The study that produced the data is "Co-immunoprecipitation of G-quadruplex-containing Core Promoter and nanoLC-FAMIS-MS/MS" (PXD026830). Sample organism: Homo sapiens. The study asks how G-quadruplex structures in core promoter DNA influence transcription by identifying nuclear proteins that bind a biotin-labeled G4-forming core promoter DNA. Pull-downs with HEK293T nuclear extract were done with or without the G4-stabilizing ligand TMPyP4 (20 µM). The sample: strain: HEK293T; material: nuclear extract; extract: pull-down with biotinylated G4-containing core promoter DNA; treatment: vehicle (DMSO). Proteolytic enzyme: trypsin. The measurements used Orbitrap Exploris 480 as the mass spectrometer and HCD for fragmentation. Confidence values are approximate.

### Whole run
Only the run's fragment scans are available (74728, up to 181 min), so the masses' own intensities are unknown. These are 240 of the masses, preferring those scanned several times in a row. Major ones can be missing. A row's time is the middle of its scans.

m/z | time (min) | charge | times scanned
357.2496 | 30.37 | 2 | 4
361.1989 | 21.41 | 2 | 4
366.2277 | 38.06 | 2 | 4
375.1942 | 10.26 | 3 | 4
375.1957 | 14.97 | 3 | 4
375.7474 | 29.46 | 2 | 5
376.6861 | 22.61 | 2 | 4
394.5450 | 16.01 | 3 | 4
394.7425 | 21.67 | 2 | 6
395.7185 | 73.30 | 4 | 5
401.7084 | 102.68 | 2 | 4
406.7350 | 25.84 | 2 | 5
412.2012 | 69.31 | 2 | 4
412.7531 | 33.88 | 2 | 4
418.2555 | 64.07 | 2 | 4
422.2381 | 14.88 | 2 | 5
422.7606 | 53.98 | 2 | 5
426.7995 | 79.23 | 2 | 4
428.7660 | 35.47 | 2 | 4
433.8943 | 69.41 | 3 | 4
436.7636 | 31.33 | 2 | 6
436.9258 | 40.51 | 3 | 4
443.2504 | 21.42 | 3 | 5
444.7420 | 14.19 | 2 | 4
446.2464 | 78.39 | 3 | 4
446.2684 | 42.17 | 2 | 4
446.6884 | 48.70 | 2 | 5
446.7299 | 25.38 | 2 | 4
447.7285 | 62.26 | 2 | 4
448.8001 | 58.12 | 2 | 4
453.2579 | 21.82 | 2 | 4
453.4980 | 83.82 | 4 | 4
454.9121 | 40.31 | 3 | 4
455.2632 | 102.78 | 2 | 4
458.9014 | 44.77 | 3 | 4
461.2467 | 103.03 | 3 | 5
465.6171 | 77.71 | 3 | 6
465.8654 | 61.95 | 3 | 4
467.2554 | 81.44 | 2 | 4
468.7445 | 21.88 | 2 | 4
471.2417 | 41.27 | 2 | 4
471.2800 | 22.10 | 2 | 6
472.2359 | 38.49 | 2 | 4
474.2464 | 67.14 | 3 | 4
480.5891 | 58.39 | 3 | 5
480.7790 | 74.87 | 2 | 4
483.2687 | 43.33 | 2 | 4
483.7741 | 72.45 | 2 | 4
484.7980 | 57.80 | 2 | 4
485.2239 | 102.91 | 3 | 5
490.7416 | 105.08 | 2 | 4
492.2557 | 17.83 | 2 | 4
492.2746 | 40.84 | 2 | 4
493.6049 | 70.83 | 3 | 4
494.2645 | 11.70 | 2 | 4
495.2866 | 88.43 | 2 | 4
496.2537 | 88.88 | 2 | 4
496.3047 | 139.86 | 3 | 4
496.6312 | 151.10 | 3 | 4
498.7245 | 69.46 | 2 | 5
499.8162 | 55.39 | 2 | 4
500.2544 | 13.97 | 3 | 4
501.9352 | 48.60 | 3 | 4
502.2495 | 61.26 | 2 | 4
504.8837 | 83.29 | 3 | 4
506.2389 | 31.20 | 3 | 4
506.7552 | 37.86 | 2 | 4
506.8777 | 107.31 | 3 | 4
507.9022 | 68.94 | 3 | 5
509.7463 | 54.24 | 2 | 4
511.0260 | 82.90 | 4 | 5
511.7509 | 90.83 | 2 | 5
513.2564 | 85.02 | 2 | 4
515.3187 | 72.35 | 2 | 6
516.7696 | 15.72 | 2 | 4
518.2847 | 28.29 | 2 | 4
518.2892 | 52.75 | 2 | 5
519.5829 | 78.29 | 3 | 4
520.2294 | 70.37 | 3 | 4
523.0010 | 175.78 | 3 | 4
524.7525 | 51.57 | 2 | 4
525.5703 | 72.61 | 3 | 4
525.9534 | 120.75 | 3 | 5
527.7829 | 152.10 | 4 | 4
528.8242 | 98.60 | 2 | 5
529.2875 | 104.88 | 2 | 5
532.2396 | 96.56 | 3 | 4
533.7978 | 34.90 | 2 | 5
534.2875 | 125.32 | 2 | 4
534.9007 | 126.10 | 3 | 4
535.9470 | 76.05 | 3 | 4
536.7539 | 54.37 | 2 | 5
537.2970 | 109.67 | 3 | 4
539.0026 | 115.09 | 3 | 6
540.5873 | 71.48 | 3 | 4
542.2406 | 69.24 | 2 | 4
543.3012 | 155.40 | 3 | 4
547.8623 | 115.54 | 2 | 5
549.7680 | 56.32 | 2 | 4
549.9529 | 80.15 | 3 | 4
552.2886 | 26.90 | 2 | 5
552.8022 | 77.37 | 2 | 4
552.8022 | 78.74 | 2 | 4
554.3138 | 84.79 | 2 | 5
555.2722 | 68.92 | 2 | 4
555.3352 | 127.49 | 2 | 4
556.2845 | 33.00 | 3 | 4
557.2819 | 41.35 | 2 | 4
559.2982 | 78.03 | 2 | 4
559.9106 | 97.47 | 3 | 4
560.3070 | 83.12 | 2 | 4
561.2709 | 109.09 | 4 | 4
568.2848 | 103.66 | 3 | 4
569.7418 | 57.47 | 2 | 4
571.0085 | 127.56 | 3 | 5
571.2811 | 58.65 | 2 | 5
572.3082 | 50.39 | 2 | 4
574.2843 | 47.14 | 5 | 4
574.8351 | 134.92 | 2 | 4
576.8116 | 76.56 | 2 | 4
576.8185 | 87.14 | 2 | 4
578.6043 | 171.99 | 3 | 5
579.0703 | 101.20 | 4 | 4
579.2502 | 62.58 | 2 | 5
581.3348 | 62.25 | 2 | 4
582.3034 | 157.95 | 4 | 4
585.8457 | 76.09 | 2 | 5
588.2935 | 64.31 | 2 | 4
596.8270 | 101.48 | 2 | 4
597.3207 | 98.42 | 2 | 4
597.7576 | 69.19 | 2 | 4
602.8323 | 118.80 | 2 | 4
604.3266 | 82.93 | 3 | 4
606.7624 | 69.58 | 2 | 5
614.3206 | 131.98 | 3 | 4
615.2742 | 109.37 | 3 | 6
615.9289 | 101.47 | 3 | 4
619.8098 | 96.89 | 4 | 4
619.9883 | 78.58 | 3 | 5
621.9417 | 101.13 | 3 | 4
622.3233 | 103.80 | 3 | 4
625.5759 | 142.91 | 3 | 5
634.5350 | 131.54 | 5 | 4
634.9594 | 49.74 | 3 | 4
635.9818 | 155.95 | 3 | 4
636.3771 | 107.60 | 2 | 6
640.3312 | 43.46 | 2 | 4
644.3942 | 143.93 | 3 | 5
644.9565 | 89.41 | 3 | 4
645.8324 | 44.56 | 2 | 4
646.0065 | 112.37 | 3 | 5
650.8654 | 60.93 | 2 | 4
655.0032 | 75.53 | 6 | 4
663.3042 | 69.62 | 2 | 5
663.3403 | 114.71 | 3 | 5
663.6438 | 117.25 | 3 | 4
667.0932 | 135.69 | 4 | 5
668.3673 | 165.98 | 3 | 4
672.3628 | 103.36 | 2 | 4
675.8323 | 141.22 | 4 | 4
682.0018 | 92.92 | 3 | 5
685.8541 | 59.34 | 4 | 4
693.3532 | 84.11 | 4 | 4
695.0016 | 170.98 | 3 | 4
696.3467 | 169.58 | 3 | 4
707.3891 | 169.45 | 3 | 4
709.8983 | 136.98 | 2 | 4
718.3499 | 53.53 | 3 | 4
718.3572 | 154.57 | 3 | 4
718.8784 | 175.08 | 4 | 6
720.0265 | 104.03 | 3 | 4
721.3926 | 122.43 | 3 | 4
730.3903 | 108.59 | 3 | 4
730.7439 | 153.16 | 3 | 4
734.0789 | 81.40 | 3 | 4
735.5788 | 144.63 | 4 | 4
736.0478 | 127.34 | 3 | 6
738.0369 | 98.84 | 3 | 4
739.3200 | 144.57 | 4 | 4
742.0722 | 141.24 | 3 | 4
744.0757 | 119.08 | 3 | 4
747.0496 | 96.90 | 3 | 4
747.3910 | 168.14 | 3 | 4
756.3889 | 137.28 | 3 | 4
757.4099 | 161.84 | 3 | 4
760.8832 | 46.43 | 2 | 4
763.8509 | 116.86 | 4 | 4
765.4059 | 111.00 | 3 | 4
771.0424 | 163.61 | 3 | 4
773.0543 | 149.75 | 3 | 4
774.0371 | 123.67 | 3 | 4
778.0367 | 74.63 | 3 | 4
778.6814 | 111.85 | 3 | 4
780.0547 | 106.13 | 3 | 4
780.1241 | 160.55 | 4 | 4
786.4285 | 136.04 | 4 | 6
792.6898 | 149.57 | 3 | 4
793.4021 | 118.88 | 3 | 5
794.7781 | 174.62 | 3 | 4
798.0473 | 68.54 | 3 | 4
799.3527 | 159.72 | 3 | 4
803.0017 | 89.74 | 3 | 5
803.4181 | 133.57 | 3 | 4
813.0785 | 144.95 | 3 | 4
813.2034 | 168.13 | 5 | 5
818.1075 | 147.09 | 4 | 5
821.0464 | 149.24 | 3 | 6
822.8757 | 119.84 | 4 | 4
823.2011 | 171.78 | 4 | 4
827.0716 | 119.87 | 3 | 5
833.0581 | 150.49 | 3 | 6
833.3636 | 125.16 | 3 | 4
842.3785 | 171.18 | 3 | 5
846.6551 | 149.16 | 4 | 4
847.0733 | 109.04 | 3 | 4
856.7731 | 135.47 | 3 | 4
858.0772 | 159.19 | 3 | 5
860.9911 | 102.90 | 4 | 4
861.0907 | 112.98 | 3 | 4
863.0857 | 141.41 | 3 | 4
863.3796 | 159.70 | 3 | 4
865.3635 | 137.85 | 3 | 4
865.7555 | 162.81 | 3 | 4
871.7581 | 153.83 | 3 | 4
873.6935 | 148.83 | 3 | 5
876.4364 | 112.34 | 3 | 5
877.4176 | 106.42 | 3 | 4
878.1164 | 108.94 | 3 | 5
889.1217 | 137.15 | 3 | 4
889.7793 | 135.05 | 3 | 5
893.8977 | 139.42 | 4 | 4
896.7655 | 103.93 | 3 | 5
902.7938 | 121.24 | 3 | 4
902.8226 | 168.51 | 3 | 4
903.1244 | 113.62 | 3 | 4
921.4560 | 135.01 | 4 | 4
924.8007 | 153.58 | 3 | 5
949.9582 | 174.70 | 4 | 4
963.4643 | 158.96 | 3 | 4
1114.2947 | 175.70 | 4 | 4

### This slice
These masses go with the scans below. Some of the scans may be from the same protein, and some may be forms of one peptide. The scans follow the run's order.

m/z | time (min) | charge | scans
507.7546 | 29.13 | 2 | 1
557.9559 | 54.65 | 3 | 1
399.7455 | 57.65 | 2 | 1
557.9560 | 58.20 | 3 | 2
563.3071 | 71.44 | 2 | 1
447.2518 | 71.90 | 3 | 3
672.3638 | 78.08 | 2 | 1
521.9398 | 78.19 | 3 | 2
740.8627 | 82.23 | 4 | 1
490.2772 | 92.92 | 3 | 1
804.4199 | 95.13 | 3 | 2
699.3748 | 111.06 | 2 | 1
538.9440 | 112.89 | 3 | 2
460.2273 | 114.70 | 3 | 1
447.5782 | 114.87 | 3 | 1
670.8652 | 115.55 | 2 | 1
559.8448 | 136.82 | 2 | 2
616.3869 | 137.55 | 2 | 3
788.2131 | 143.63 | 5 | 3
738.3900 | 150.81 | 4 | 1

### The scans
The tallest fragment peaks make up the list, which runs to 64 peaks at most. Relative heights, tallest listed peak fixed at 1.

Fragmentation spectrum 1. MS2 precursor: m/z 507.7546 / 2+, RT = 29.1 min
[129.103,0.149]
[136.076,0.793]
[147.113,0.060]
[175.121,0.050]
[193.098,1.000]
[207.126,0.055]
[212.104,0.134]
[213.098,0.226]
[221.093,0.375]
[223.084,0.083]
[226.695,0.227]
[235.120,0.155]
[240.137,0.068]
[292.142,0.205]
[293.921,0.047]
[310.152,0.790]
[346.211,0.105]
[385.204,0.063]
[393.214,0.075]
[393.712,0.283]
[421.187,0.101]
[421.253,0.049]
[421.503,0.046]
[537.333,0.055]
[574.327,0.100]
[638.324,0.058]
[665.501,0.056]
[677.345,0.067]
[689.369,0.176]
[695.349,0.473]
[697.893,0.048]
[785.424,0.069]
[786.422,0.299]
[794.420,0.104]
Peak assignments: 213.098 is y2 +HG; 310.152 is y3 +P; 638.324 is y6 +SIQ; 695.349 is y7 +G; 794.420 is y8 +V; 221.093 is b2 +GY; 292.142 is y3-H2O; 421.187 is y4-NH3; 677.345 is y7-H2O; 193.098 is a2; 207.126 is internal PH-CO; 235.120 is internal PH; 136.076 is immonium Y
Best candidate: GYVGSIQPHG
Confidence in the match: confident, 99%
From: Protein RRP5 homolog (PDCD11, Q14690)

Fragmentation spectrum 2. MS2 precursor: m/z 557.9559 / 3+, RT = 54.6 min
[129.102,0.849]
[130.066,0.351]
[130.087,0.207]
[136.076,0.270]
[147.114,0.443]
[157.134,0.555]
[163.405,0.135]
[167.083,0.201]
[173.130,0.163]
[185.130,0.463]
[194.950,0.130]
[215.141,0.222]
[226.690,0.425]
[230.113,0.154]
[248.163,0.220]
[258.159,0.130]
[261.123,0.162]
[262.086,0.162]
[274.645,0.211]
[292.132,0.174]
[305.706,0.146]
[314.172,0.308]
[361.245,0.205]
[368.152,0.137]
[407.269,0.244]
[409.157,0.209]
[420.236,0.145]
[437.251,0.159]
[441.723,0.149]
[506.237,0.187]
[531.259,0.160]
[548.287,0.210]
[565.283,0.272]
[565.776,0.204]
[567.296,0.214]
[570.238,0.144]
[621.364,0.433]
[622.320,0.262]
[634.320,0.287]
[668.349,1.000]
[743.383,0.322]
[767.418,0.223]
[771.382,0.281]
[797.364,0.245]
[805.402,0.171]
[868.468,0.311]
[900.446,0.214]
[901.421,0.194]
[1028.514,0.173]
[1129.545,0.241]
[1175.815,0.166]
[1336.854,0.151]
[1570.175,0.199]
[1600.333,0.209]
Peak assignments: 147.114 is y1 +K; 407.269 is y3 +FL; 567.296 is y4 +C[Carbamidomethyl]; 668.349 is y5 +T; 767.418 is y6 +V; 868.468 is y7 +T; 548.287 is b4; 274.645 is b4^2; 129.102 is y1-H2O; 130.087 is y1-NH3; 531.259 is b4-NH3; 409.157 is internal TC[Carbamidomethyl]F; 136.076 is immonium Y
Best candidate: KQYQAGQTVTC[Carbamidomethyl]FLK
Confidence in the match: confident, 99%
From: Protein RRP5 homolog (PDCD11, Q14690)

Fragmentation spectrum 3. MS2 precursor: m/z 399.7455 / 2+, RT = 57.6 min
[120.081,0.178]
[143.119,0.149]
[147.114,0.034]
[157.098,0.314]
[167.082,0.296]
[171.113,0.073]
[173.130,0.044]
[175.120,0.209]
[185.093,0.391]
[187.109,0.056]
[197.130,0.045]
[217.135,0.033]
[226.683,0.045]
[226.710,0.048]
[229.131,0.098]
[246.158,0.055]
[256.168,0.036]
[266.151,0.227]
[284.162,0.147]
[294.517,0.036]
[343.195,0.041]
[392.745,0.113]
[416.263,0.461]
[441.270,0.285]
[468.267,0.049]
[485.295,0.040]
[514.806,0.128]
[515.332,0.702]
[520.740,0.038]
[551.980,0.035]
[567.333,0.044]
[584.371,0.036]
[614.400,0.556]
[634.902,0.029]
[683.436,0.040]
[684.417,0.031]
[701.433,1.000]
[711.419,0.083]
Peak assignments: 175.120 is y1 +R; 246.158 is y2 +A; 416.263 is y4 +GL; 515.332 is y5 +V; 614.400 is y6 +V; 701.433 is y7 +S; 185.093 is b2 +PS; 284.162 is b3 +V; 229.131 is y2-NH3; 167.082 is b2-H2O; 266.151 is b3-H2O; 157.098 is a2; 256.168 is a3; 143.119 is internal GL-CO; 171.113 is internal GL; 187.109 is internal SV
Best candidate: PSVVGLAR
Confidence in the match: confident, 99%
From: Protein RRP5 homolog (PDCD11, Q14690)

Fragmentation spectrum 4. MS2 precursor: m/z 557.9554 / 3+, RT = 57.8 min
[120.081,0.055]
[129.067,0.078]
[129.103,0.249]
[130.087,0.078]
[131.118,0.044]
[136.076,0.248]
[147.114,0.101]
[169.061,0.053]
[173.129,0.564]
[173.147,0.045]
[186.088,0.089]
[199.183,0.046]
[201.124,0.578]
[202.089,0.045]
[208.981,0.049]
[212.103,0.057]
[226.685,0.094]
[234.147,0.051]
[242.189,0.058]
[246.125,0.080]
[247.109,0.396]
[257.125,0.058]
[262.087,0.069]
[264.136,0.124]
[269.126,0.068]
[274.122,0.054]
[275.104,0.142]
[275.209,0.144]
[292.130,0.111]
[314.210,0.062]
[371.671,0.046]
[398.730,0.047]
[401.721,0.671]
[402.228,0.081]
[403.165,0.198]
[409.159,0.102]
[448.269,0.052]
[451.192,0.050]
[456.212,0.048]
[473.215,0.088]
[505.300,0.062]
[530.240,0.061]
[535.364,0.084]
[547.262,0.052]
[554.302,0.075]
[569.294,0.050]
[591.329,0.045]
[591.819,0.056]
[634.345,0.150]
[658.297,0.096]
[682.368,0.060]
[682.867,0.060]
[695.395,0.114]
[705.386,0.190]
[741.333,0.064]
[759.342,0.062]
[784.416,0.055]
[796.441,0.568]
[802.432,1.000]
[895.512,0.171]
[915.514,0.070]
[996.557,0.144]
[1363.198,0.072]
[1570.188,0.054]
Peak assignments: 147.114 is y1 +K; 275.209 is y2 +K; 535.364 is y4 +FL; 695.395 is y5 +C[Carbamidomethyl]; 796.441 is y6 +T; 398.730 is y6^2; 895.512 is y7 +V; 996.557 is y8 +T; 591.329 is y10^2 +GQ; 292.130 is b2 +QY; 129.103 is y1-H2O; 130.087 is y1-NH3; 554.302 is y9-NH3^2; 682.368 is y12-NH3^2; 274.122 is b2-H2O; 275.104 is b2-NH3; 403.165 is b3-NH3; 473.215 is b4-H2O; 530.240 is b5-H2O; 658.297 is b6-H2O; 759.342 is b7-H2O; 264.136 is a2; 257.125 is internal QAG; 409.159 is internal TC[Carbamidomethyl]F; 120.081 is immonium F; 136.076 is immonium Y; 682.867 is y12-NH3^2 13C
Best candidate: QYQAGQTVTC[Carbamidomethyl]FLKK
Confidence in the match: confident, 99%
From: Protein RRP5 homolog (PDCD11, Q14690)
Likely interfering peptide: SLIPAEGTLSK (2+, m/z 558.32): 201.124 is b2; 234.147 is y2; 314.210 is b3; 505.300 is y5; 634.345 is y6; 705.386 is y7; 802.432 is y8; 915.514 is y9

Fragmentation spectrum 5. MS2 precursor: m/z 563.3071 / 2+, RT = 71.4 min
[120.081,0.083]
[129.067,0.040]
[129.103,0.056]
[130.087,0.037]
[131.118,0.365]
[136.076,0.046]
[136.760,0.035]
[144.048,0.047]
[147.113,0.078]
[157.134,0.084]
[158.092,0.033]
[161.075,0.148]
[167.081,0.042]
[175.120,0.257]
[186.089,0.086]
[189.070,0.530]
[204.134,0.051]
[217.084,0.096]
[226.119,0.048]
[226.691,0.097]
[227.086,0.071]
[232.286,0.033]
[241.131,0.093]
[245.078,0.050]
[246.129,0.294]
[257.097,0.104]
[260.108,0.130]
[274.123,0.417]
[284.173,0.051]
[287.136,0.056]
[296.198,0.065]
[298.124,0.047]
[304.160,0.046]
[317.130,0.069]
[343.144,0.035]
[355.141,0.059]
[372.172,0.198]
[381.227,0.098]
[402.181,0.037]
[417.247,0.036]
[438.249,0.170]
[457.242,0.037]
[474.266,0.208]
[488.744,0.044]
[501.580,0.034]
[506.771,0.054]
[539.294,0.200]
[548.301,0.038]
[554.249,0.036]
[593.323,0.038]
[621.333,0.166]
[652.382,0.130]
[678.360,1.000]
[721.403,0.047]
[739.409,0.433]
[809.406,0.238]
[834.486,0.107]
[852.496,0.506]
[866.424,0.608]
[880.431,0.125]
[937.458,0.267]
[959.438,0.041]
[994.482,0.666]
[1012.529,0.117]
Peak assignments: 147.113 is y1 +K; 284.173 is y2 +H; 381.227 is y3 +P; 438.249 is y4 +G; 539.294 is y5 +T; 652.382 is y6 +L; 739.409 is y7 +S; 852.496 is y8 +L; 1012.529 is y9 +C[Carbamidomethyl]; 506.771 is y9^2; 274.123 is b2 +LC[Carbamidomethyl]; 129.103 is y1-H2O; 130.087 is y1-NH3; 721.403 is y7-H2O; 834.486 is y8-H2O; 246.129 is a2
Best candidate: LC[Carbamidomethyl]LSLTGPHK
Confidence in the match: confident, 99%
From: Protein RRP5 homolog (PDCD11, Q14690)

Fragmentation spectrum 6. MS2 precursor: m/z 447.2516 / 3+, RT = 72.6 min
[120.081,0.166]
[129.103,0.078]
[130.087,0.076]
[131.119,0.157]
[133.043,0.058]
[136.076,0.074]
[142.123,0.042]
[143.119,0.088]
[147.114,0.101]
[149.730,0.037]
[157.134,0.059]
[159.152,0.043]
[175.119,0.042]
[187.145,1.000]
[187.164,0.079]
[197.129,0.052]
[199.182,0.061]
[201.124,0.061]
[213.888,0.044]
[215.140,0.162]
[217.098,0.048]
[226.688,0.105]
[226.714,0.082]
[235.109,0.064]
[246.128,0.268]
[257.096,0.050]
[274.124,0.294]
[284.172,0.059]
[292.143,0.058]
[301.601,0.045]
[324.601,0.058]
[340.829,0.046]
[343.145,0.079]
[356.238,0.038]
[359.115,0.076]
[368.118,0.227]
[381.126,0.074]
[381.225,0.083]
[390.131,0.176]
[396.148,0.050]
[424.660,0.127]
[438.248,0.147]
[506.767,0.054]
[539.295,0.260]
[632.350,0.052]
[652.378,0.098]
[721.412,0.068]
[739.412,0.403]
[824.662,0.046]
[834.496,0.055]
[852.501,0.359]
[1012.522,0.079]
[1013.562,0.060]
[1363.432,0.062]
Against scan 5, this peptide measures about 214.13 Da heavier. The peaks in common include scan 5's y3, y4, y5, y6, y7, y8, y9 and y9^2.
Peak assignments: 147.114 is y1 +K; 284.172 is y2 +H; 381.225 is y3 +P; 438.248 is y4 +G; 539.295 is y5 +T; 652.378 is y6 +L; 739.412 is y7 +S; 852.501 is y8 +L; 1012.522 is y9 +C[Carbamidomethyl]; 506.767 is y9^2; 215.140 is b2 +TL; 129.103 is y1-H2O; 130.087 is y1-NH3; 834.496 is y8-H2O; 197.129 is b2-H2O; 187.145 is a2; 201.124 is internal LS; 246.128 is internal LC[Carbamidomethyl]-CO; 274.124 is internal LC[Carbamidomethyl]; 292.143 is internal GPH; 133.043 is immonium C(cam)
Best candidate: TLLC[Carbamidomethyl]LSLTGPHK
Confidence in the match: confident, 99%
From: Protein RRP5 homolog (PDCD11, Q14690)

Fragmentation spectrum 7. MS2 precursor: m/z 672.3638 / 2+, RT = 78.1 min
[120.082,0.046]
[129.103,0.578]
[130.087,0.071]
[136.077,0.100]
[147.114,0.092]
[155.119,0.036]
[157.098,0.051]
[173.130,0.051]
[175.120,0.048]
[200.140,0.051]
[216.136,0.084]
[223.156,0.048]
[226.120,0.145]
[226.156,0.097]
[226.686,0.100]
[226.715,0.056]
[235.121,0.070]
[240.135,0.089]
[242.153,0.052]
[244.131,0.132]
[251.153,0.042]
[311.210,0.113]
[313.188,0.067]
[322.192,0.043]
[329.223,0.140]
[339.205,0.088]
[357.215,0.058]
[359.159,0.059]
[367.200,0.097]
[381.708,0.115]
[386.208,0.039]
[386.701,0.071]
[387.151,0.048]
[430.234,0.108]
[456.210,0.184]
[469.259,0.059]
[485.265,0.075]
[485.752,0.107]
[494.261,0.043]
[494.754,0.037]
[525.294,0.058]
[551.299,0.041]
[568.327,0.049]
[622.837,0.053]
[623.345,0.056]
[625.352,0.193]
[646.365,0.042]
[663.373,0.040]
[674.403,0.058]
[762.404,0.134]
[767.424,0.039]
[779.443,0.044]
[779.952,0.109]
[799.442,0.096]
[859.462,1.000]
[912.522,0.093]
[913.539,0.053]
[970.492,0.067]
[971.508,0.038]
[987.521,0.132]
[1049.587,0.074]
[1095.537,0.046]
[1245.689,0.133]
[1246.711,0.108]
Peak assignments: 175.120 is y1 +R; 322.192 is y2 +F; 469.259 is y3 +F; 568.327 is y4 +V; 625.352 is y5 +G; 762.404 is y6 +H; 381.708 is y6^2; 859.462 is y7 +P; 430.234 is y7^2; 987.521 is y8 +Q; 494.261 is y8^2; 622.837 is y11^2 +GSI; 157.098 is b2 +VG; 244.131 is b3 +S; 357.215 is b4 +I; 551.299 is y4-NH3; 970.492 is y8-NH3; 485.752 is y8-NH3^2; 226.120 is b3-H2O; 339.205 is b4-H2O; 129.103 is a2; 216.136 is a3; 329.223 is a4; 235.121 is internal PH; 242.153 is internal IQ; 386.208 is internal GSIQ; 120.082 is immonium F
Best candidate: VGSIQPHGVFFR
Confidence in the match: confident, 99%
From: Protein RRP5 homolog (PDCD11, Q14690)

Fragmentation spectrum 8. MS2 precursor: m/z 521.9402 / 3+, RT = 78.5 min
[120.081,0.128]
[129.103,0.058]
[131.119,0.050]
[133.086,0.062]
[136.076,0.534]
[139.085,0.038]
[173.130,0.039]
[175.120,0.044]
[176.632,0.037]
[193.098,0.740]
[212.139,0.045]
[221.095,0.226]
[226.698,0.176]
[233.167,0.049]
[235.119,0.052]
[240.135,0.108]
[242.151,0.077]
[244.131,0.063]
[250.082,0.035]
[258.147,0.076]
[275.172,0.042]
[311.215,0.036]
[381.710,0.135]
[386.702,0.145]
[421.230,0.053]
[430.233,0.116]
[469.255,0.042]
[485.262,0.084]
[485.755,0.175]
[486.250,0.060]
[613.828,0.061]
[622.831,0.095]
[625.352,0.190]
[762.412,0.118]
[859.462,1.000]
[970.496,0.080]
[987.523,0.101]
Compared with scan 7, the neutral mass is about 220.09 Da heavier. Recurring here: scan 7's y3, y5, y6, y6^2, y7, y7^2, y8 and y11^2.
Peak assignments: 175.120 is y1 +R; 469.255 is y3 +FF; 625.352 is y5 +GV; 762.412 is y6 +H; 381.710 is y6^2; 859.462 is y7 +P; 430.233 is y7^2; 987.523 is y8 +Q; 622.831 is y11^2 +GSI; 221.095 is b2 +GY; 970.496 is y8-NH3; 485.755 is y8-NH3^2; 613.828 is y11-H2O^2; 193.098 is a2; 235.119 is internal PH; 240.135 is internal GSI-H2O; 242.151 is internal IQ; 244.131 is internal VGS; 258.147 is internal GSI; 120.081 is immonium F; 136.076 is immonium Y
Best candidate: GYVGSIQPHGVFFR
Confidence in the match: confident, 99%
From: Protein RRP5 homolog (PDCD11, Q14690)

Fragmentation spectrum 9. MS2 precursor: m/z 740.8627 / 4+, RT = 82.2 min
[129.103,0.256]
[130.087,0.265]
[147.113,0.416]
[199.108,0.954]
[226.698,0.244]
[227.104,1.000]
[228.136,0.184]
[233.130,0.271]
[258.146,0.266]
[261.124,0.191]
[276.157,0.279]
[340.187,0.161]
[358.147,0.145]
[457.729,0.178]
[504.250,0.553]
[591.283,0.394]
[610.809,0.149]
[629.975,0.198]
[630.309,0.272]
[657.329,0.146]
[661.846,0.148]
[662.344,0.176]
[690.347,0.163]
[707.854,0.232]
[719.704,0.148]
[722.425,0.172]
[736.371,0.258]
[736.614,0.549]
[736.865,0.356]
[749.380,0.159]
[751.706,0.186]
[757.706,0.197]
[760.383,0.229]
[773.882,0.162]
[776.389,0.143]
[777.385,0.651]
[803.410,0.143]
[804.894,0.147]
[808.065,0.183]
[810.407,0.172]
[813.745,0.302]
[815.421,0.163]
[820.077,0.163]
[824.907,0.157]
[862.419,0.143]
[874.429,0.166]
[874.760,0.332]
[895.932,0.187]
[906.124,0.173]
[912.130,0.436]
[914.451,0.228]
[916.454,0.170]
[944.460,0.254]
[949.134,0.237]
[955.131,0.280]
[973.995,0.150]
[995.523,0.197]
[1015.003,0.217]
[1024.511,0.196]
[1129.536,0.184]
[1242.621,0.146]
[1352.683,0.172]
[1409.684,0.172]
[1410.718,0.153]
Peak assignments: 147.113 is y1 +K; 276.157 is y2 +E; 504.250 is y4 +PM; 591.283 is y5 +S; 690.347 is y6 +V; 777.385 is y7 +S; 914.451 is y8 +H; 457.729 is y8^2; 1129.536 is y10 +NT; 1242.621 is y11 +L; 657.329 is y12^2 +A; 707.854 is y13^2 +T; 776.389 is y14^2 +H; 804.894 is y15^2 +G; 862.419 is y16^2 +D; 874.429 is y24^3; 912.130 is y25^3 +L; 955.131 is y26^3 +E; 227.104 is b2 +PE; 340.187 is b3 +L; 995.523 is b9; 1352.683 is b12 +LED; 1409.684 is b13 +G; 773.882 is b14^2 +H; 916.454 is b17^2 +TAL; 757.706 is b21^3; 129.103 is y1-H2O; 130.087 is y1-NH3; 258.146 is y2-H2O; 610.809 is b11-NH3^2; 1015.003 is b19-H2O^2; 199.108 is a2; 736.371 is parent-H2O^4; 736.614 is parent-NH3^4; 228.136 is internal LN; 358.147 is internal PME; 736.865 is parent-NH3^4 13C; 874.760 is y24^3 13C
Best candidate: PELSVRPSELEDGHTALNTHSVSPMEK
Confidence in the match: confident, 99%
From: Protein RRP5 homolog (PDCD11, Q14690)

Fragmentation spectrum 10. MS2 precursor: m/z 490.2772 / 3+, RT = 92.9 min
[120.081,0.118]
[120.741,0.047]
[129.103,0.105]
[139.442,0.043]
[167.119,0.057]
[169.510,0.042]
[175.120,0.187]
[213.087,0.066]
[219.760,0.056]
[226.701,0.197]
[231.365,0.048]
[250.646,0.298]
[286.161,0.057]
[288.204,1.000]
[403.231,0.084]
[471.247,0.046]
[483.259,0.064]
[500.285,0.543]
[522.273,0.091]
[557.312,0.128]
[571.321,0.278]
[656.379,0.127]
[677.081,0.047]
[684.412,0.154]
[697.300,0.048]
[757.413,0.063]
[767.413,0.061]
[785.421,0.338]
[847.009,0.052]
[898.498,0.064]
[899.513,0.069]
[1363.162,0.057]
Peak assignments: 175.120 is y1 +R; 288.204 is y2 +I; 403.231 is y3 +D; 500.285 is y4 +P; 250.646 is y4^2; 571.321 is y5 +A; 286.161 is y5^2; 684.412 is y6 +I; 557.312 is b4; 656.379 is b5 +V; 785.421 is b6 +E; 898.498 is b7 +I; 483.259 is y4-NH3; 767.413 is b6-H2O; 213.087 is internal PD; 471.247 is internal LEVE
Best candidate: KWLEVEIAPDIR
Confidence in the match: confident, 99%
From: Protein RRP5 homolog (PDCD11, Q14690)

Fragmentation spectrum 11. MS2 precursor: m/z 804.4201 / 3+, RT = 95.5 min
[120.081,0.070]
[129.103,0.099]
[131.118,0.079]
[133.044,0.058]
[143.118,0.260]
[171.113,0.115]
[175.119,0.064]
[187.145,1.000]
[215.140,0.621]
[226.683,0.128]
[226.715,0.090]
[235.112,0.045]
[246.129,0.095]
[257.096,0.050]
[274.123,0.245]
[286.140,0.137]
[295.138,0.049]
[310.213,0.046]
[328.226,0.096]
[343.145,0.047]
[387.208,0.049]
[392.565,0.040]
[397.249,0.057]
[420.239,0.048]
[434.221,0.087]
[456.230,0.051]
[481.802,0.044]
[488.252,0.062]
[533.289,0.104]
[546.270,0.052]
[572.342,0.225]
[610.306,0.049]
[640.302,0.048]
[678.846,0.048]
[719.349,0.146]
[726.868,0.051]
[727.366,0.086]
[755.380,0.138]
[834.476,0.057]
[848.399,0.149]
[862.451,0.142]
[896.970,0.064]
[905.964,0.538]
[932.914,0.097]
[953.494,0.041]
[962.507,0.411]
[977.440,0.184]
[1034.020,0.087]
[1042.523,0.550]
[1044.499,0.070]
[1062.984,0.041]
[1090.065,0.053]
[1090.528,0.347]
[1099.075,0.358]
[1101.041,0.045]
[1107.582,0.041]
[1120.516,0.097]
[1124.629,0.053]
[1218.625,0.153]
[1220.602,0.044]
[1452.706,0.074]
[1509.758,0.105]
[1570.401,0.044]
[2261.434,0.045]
Against scan 6, the neutral mass is about 1071.51 Da heavier. The peaks in common include scan 6's b2. Moved by the same mass, divided by the ion's charge: scan 6's y1 to 1218.625 (y11 here), y4 to 1509.758 (y14 here), y9^2 to 1042.523 (y19^2 here).
Peak assignments: 175.119 is y1 +R; 434.221 is y4 +AMG; 533.289 is y5 +V; 719.349 is y7 +GE; 848.399 is y8 +E; 977.440 is y9 +E; 1090.528 is y10 +L; 1218.625 is y11 +K; 726.868 is y13^2 +PH; 1509.758 is y14 +G; 755.380 is y14^2; 862.451 is y16^2 +LT; 905.964 is y17^2 +S; 962.507 is y18^2 +L; 1042.523 is y19^2 +C[Carbamidomethyl]; 1099.075 is y20^2 +L; 215.140 is b2 +TL; 328.226 is b3 +L; 488.252 is b4 +C[Carbamidomethyl]; 896.970 is y17-H2O^2; 953.494 is y18-H2O^2; 1034.020 is y19-NH3^2; 1090.065 is y20-H2O^2; 310.213 is b3-H2O; 187.145 is a2; 143.118 is internal VA-CO; 171.113 is internal VA; 246.129 is internal LC[Carbamidomethyl]-CO; 274.123 is internal LC[Carbamidomethyl]; 286.140 is internal GEV; 387.208 is internal LLC[Carbamidomethyl]; 420.239 is internal GPHK; 133.044 is immonium C(cam); 727.366 is y13^2 13C
Best candidate: TLLC[Carbamidomethyl]LSLTGPHKLEEGEVAMGR
Confidence in the match: confident, 99%
From: Protein RRP5 homolog (PDCD11, Q14690)

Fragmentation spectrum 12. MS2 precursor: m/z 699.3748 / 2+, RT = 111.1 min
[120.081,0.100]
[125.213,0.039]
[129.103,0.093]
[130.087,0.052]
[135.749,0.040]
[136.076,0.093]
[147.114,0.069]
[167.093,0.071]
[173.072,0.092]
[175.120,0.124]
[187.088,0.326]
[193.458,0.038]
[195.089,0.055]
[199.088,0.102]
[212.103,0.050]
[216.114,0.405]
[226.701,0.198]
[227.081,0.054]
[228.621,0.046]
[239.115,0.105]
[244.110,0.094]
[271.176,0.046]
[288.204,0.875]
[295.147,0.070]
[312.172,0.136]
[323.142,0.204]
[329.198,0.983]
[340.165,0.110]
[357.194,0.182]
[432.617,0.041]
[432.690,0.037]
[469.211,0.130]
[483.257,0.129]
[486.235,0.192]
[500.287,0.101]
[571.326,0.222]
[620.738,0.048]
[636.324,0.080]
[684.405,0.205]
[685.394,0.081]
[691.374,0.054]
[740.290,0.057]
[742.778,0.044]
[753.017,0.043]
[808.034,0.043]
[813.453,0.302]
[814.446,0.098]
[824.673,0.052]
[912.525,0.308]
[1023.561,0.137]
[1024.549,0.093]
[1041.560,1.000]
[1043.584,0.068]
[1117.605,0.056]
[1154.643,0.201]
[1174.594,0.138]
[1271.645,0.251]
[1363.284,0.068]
Peak assignments: 175.120 is y1 +R; 288.204 is y2 +I; 500.287 is y4 +PD; 571.326 is y5 +A; 684.405 is y6 +I; 813.453 is y7 +E; 912.525 is y8 +V; 1041.560 is y9 +E; 1154.643 is y10 +L; 244.110 is b1 +[Carbamidomethyl]-W; 357.194 is b2 +L; 486.235 is b3 +E; 271.176 is y2-NH3; 483.257 is y4-NH3; 1023.561 is y9-H2O; 1024.549 is y9-NH3; 216.114 is a1; 329.198 is a2
Best candidate: [Carbamidomethyl]-WLEVEIAPDIR
Confidence in the match: possible, 45%
From: Protein RRP5 homolog (PDCD11, Q14690), if the peptide is right

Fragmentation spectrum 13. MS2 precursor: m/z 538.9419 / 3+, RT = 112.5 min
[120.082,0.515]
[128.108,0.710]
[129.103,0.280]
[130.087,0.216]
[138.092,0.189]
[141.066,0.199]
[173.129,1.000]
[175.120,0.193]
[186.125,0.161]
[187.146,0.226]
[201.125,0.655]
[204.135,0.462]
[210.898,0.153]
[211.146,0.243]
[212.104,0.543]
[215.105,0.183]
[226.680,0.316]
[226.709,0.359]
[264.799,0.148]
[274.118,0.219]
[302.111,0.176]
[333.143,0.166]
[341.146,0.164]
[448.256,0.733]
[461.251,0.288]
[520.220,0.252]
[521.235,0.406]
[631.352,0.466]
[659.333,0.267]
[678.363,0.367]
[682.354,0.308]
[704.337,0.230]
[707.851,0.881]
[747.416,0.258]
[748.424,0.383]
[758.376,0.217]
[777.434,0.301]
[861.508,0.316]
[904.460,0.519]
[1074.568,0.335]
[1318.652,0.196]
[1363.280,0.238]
Peak assignments: no ion series assigned
Best candidate: not identified

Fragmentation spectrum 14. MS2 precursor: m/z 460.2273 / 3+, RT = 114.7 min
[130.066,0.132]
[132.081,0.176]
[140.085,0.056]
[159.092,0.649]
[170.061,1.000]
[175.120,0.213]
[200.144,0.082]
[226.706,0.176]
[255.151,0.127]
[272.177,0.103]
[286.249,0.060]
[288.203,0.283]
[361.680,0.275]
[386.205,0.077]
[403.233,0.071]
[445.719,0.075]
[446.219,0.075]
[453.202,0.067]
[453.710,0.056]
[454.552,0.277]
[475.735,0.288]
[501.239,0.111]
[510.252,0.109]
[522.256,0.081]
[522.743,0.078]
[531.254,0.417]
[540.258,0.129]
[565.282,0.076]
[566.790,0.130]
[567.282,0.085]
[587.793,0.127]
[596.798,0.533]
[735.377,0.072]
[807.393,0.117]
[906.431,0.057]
Peak assignments: 175.120 is y1 +R; 288.203 is y2 +I; 361.680 is y6^2; 475.735 is y8^2 +VE; 540.258 is y9^2 +E; 596.798 is y10^2 +L; 531.254 is y9-H2O^2; 587.793 is y10-H2O^2; 272.177 is a2; 454.552 is parent-NH3^3; 159.092 is immonium W
Best candidate: WLEVEIAPDIR, carrying a calcium ion in place of two protons (+37.947 Da) at an undetermined site
Confidence in the match: probable, 90%
From: Protein RRP5 homolog (PDCD11, Q14690)

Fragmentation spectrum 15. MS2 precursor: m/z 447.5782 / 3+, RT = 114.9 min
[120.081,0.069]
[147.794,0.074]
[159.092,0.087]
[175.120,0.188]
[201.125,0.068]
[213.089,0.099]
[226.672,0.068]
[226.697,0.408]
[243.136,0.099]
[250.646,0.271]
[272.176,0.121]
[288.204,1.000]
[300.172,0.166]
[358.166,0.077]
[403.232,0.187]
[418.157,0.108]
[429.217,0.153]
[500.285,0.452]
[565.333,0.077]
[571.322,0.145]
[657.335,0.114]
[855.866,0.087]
Against scan 10, the neutral mass is about 128.10 Da lighter. The peaks in common include that scan's y1, y2, y3, y4, y4^2 and y5. Moved by the same mass: scan 10's b4 to 429.217 (b3 here).
Peak assignments: 175.120 is y1 +R; 288.204 is y2 +I; 403.232 is y3 +D; 500.285 is y4 +P; 250.646 is y4^2; 571.322 is y5 +A; 300.172 is b2 +WL; 429.217 is b3 +E; 272.176 is a2; 213.089 is internal PD; 243.136 is internal LE; 358.166 is internal EVE; 159.092 is immonium W
Best candidate: WLEVEIAPDIR
Confidence in the match: confident, 99%
From: Protein RRP5 homolog (PDCD11, Q14690)

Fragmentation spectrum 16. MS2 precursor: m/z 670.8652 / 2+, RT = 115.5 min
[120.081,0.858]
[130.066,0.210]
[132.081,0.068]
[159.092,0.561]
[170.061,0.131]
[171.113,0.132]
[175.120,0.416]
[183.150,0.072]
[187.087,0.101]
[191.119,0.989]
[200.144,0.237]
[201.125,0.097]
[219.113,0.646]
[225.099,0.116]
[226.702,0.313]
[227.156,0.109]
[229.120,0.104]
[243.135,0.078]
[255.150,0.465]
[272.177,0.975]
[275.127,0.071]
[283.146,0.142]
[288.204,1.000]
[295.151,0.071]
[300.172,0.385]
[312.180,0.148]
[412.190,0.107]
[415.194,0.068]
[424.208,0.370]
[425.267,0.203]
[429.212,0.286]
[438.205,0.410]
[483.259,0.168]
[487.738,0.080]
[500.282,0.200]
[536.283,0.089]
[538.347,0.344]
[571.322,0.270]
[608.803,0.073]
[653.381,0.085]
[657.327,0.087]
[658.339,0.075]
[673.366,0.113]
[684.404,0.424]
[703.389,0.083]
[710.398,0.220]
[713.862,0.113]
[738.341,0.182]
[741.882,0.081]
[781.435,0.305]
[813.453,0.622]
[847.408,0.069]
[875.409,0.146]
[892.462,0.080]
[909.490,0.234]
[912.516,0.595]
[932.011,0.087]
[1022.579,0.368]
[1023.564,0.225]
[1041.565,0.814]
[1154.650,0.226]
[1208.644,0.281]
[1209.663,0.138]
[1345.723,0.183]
Same neutral mass as scan 15, at another charge. Recurring here: scan 15's b2, b3, y1, y2, y4 and y5.
Peak assignments: 175.120 is y1 +R; 288.204 is y2 +I; 500.282 is y4 +PD; 571.322 is y5 +A; 684.404 is y6 +I; 813.453 is y7 +E; 912.516 is y8 +V; 1041.565 is y9 +E; 1154.650 is y10 +L; 300.172 is b2 +WL; 429.212 is b3 +E; 657.327 is b5 +VE; 483.259 is y4-NH3; 1023.564 is y9-H2O; 272.177 is a2; 201.125 is internal EV-CO; 229.120 is internal EV; 243.135 is internal LE; 159.092 is immonium W
Best candidate: WLEVEIAPDIR
Confidence in the match: confident, 99%
From: Protein RRP5 homolog (PDCD11, Q14690)

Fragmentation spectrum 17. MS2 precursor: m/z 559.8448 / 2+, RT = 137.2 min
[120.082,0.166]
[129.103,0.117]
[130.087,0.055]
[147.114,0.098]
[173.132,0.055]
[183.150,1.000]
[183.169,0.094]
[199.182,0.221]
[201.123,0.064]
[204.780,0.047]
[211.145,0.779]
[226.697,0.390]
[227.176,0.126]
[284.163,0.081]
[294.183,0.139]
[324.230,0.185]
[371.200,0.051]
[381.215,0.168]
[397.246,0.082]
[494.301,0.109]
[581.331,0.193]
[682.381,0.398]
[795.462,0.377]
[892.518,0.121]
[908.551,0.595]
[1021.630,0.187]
Peak assignments: 147.114 is y1 +K; 294.183 is y2 +F; 381.215 is y3 +S; 494.301 is y4 +L; 581.331 is y5 +S; 682.381 is y6 +T; 795.462 is y7 +L; 908.551 is y8 +L; 1021.630 is y9 +L; 211.145 is b2 +PL; 324.230 is b3 +L; 129.103 is y1-H2O; 130.087 is y1-NH3; 183.150 is a2; 199.182 is internal LL-CO; 201.123 is internal SL; 227.176 is internal LL; 120.082 is immonium F
Best candidate: PLLLTSLSFK
Confidence in the match: confident, 99%
From: Protein RRP5 homolog (PDCD11, Q14690)

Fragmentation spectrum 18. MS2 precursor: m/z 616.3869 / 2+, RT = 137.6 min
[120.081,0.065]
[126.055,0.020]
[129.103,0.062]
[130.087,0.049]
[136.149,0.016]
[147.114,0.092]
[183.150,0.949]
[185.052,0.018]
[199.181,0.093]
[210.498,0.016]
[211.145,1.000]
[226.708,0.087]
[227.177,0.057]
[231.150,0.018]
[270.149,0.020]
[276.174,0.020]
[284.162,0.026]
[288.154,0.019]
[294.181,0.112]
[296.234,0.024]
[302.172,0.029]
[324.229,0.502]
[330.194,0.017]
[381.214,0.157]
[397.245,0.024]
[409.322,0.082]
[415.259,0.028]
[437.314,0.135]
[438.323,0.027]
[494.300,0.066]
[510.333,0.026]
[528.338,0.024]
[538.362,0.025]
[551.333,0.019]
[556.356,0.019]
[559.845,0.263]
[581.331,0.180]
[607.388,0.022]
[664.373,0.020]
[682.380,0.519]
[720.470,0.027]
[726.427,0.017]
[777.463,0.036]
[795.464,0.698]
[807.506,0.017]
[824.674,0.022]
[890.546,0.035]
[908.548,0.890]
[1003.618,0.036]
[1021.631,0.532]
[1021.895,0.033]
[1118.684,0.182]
Relative to scan 17, this peptide measures about 113.08 Da heavier. Shared peaks include that scan's y2, y3, y4, y5, y6, y7, y8 and y9. Moved by the same mass: scan 17's b2 to 324.229 (b3 here), b3 to 437.314 (b4 here).
Peak assignments: 147.114 is y1 +K; 294.181 is y2 +F; 381.214 is y3 +S; 494.300 is y4 +L; 581.331 is y5 +S; 682.380 is y6 +T; 795.464 is y7 +L; 908.548 is y8 +L; 1021.631 is y9 +L; 1118.684 is y10 +P; 559.845 is y10^2; 211.145 is b2 +IP; 324.229 is b3 +L; 437.314 is b4 +L; 129.103 is y1-H2O; 130.087 is y1-NH3; 276.174 is y2-H2O; 664.373 is y6-H2O; 890.546 is y8-H2O; 1003.618 is y9-H2O; 551.333 is y10-NH3^2; 720.470 is b7-H2O; 183.150 is a2; 296.234 is a3; 409.322 is a4; 607.388 is parent-H2O^2; 199.181 is internal LL-CO; 227.177 is internal LL; 284.162 is internal LTS-H2O; 288.154 is internal SLS; 302.172 is internal LTS; 415.259 is internal LLTS; 538.362 is internal PLLLT; 120.081 is immonium F
Best candidate: IPLLLTSLSFK
Confidence in the match: confident, 99%
From: Protein RRP5 homolog (PDCD11, Q14690)

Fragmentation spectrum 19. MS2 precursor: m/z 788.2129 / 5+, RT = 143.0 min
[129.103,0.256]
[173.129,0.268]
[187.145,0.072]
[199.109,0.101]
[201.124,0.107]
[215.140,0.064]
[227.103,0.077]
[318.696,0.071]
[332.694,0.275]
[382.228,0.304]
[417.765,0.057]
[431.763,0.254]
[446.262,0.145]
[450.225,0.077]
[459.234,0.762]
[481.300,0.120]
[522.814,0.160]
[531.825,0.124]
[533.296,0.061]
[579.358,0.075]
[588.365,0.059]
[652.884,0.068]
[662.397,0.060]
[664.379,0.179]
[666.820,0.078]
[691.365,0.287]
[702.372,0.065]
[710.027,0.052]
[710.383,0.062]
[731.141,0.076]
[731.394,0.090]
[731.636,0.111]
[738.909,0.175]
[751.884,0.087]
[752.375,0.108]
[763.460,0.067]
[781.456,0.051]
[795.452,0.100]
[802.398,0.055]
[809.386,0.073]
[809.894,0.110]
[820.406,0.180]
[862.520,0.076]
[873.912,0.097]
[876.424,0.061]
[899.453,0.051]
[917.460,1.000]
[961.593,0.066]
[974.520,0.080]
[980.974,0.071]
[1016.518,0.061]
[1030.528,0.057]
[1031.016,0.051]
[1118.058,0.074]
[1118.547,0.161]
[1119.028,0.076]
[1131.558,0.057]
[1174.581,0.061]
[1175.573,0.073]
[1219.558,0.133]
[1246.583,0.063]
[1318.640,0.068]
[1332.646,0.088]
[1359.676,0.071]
Peak assignments: 446.262 is y4; 533.296 is y5 +S; 691.365 is y7 +GT; 820.406 is y8 +E; 917.460 is y9 +P; 459.234 is y9^2; 1016.518 is y10 +V; 1131.558 is y11 +D; 1246.583 is y12 +D; 1359.676 is y13 +L; 1118.058 is y21^2; 1174.581 is y22^2 +I; 201.124 is b2 +SI; 664.379 is b6; 332.694 is b6^2; 763.460 is b7 +V; 382.228 is b7^2; 862.520 is b8 +V; 431.763 is b8^2; 961.593 is b9 +V; 481.300 is b9^2; 531.825 is b10^2 +T; 588.365 is b11^2 +L; 652.884 is b12^2 +E; 738.909 is b14^2 +DG; 795.452 is b15^2 +I; 974.520 is b27^3; 129.103 is y1-H2O; 802.398 is y8-H2O; 899.453 is y9-H2O; 450.225 is y9-H2O^2; 522.814 is b10-H2O^2; 579.358 is b11-H2O^2; 173.129 is a2; 187.145 is internal TL-CO; 199.109 is internal PT; 215.140 is internal TL; 227.103 is internal PE
Best candidate: SIKPTHVVVTLEDGIIGC[Carbamidomethyl]IHASHILDDVPEGTSPTTK
Confidence in the match: confident, 99%
From: Protein RRP5 homolog (PDCD11, Q14690)

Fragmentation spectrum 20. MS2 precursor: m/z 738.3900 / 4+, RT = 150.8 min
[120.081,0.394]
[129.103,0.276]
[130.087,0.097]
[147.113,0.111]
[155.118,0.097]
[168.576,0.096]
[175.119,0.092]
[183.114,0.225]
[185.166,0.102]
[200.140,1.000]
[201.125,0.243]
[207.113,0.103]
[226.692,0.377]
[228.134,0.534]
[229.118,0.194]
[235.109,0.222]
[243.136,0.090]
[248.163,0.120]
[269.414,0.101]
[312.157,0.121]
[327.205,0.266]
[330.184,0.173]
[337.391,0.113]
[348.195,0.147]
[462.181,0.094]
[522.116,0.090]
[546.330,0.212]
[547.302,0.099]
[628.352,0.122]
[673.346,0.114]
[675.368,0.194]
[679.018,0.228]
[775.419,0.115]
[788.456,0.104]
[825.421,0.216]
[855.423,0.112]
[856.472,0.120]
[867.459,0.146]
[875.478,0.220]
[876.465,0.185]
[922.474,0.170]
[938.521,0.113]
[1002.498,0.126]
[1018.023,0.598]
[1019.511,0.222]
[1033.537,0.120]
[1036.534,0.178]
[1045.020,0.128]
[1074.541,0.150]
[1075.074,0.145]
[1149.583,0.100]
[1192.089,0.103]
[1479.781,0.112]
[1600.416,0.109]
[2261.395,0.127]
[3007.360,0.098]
Peak assignments: 147.113 is y1 +K; 248.163 is y2 +T; 546.330 is y5 +GQL; 675.368 is y6 +E; 788.456 is y7 +L; 875.478 is y8 +S; 1033.537 is y10 +SA; 1479.781 is y14; 1018.023 is y20^2; 679.018 is y20^3; 1074.541 is y21^2 +L; 228.134 is b2 +NL; 327.205 is b3 +V; 129.103 is y1-H2O; 130.087 is y1-NH3; 200.140 is a2; 183.114 is internal LS-H2O; 201.125 is internal LS; 207.113 is internal SF-CO; 229.118 is internal VE; 235.109 is internal SF; 243.136 is internal EL; 330.184 is internal LSF-H2O; 348.195 is internal LSF; 120.081 is immonium F
Best candidate: NLVELSFLPGDTGKPDVLSASLEGQLTK with a sodium ion in place of a proton (+21.982 Da) (unlocalised)
Confidence in the match: possible, 40%
From: Protein RRP5 homolog (PDCD11, Q14690), if the peptide is right

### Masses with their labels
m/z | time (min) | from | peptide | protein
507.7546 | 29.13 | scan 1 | GYVGSIQPHG | PDCD11
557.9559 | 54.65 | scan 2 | KQYQAGQTVTC[Carbamidomethyl]FLK | PDCD11
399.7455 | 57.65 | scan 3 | PSVVGLAR | PDCD11
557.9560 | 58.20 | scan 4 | QYQAGQTVTC[Carbamidomethyl]FLKK | PDCD11
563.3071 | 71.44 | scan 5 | LC[Carbamidomethyl]LSLTGPHK | PDCD11
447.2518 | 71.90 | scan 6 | TLLC[Carbamidomethyl]LSLTGPHK | PDCD11
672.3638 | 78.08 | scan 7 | VGSIQPHGVFFR | PDCD11
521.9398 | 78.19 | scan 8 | GYVGSIQPHGVFFR | PDCD11
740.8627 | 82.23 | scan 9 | PELSVRPSELEDGHTALNTHSVSPMEK | PDCD11
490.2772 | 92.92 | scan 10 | KWLEVEIAPDIR | PDCD11
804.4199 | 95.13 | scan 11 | TLLC[Carbamidomethyl]LSLTGPHKLEEGEVAMGR | PDCD11
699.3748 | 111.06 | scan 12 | [Carbamidomethyl]-WLEVEIAPDIR (only a guess) | PDCD11, if the peptide is right
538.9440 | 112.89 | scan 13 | unknown | -
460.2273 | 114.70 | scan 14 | WLEVEIAPDIR with a calcium ion in place of two protons (+37.947 Da) (unlocalised) | PDCD11
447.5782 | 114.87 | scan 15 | WLEVEIAPDIR | PDCD11
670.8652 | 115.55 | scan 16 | WLEVEIAPDIR | PDCD11
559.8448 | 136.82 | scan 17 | PLLLTSLSFK | PDCD11
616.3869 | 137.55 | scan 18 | IPLLLTSLSFK | PDCD11
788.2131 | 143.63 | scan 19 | SIKPTHVVVTLEDGIIGC[Carbamidomethyl]IHASHILDDVPEGTSPTTK | PDCD11
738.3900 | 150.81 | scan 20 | NLVELSFLPGDTGKPDVLSASLEGQLTK with a sodium ion in place of a proton (+21.982 Da); the site is not settled (only a guess) | PDCD11, if the peptide is right

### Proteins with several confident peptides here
- Scans 1, 2, 3, 4, 5, 6, 7, 8, 9, 10, 11, 14, 15, 16, 17, 18 and 19: 15 peptides of Protein RRP5 homolog (PDCD11, Q14690). These scans cover residues 1045-1081, 1116-1142, 1144-1158, 1164-1175, 1178-1188, 1215-1236, 1329-1342 and 1345-1352 of its 1871 residues. Scans 12 and 20 may belong here too.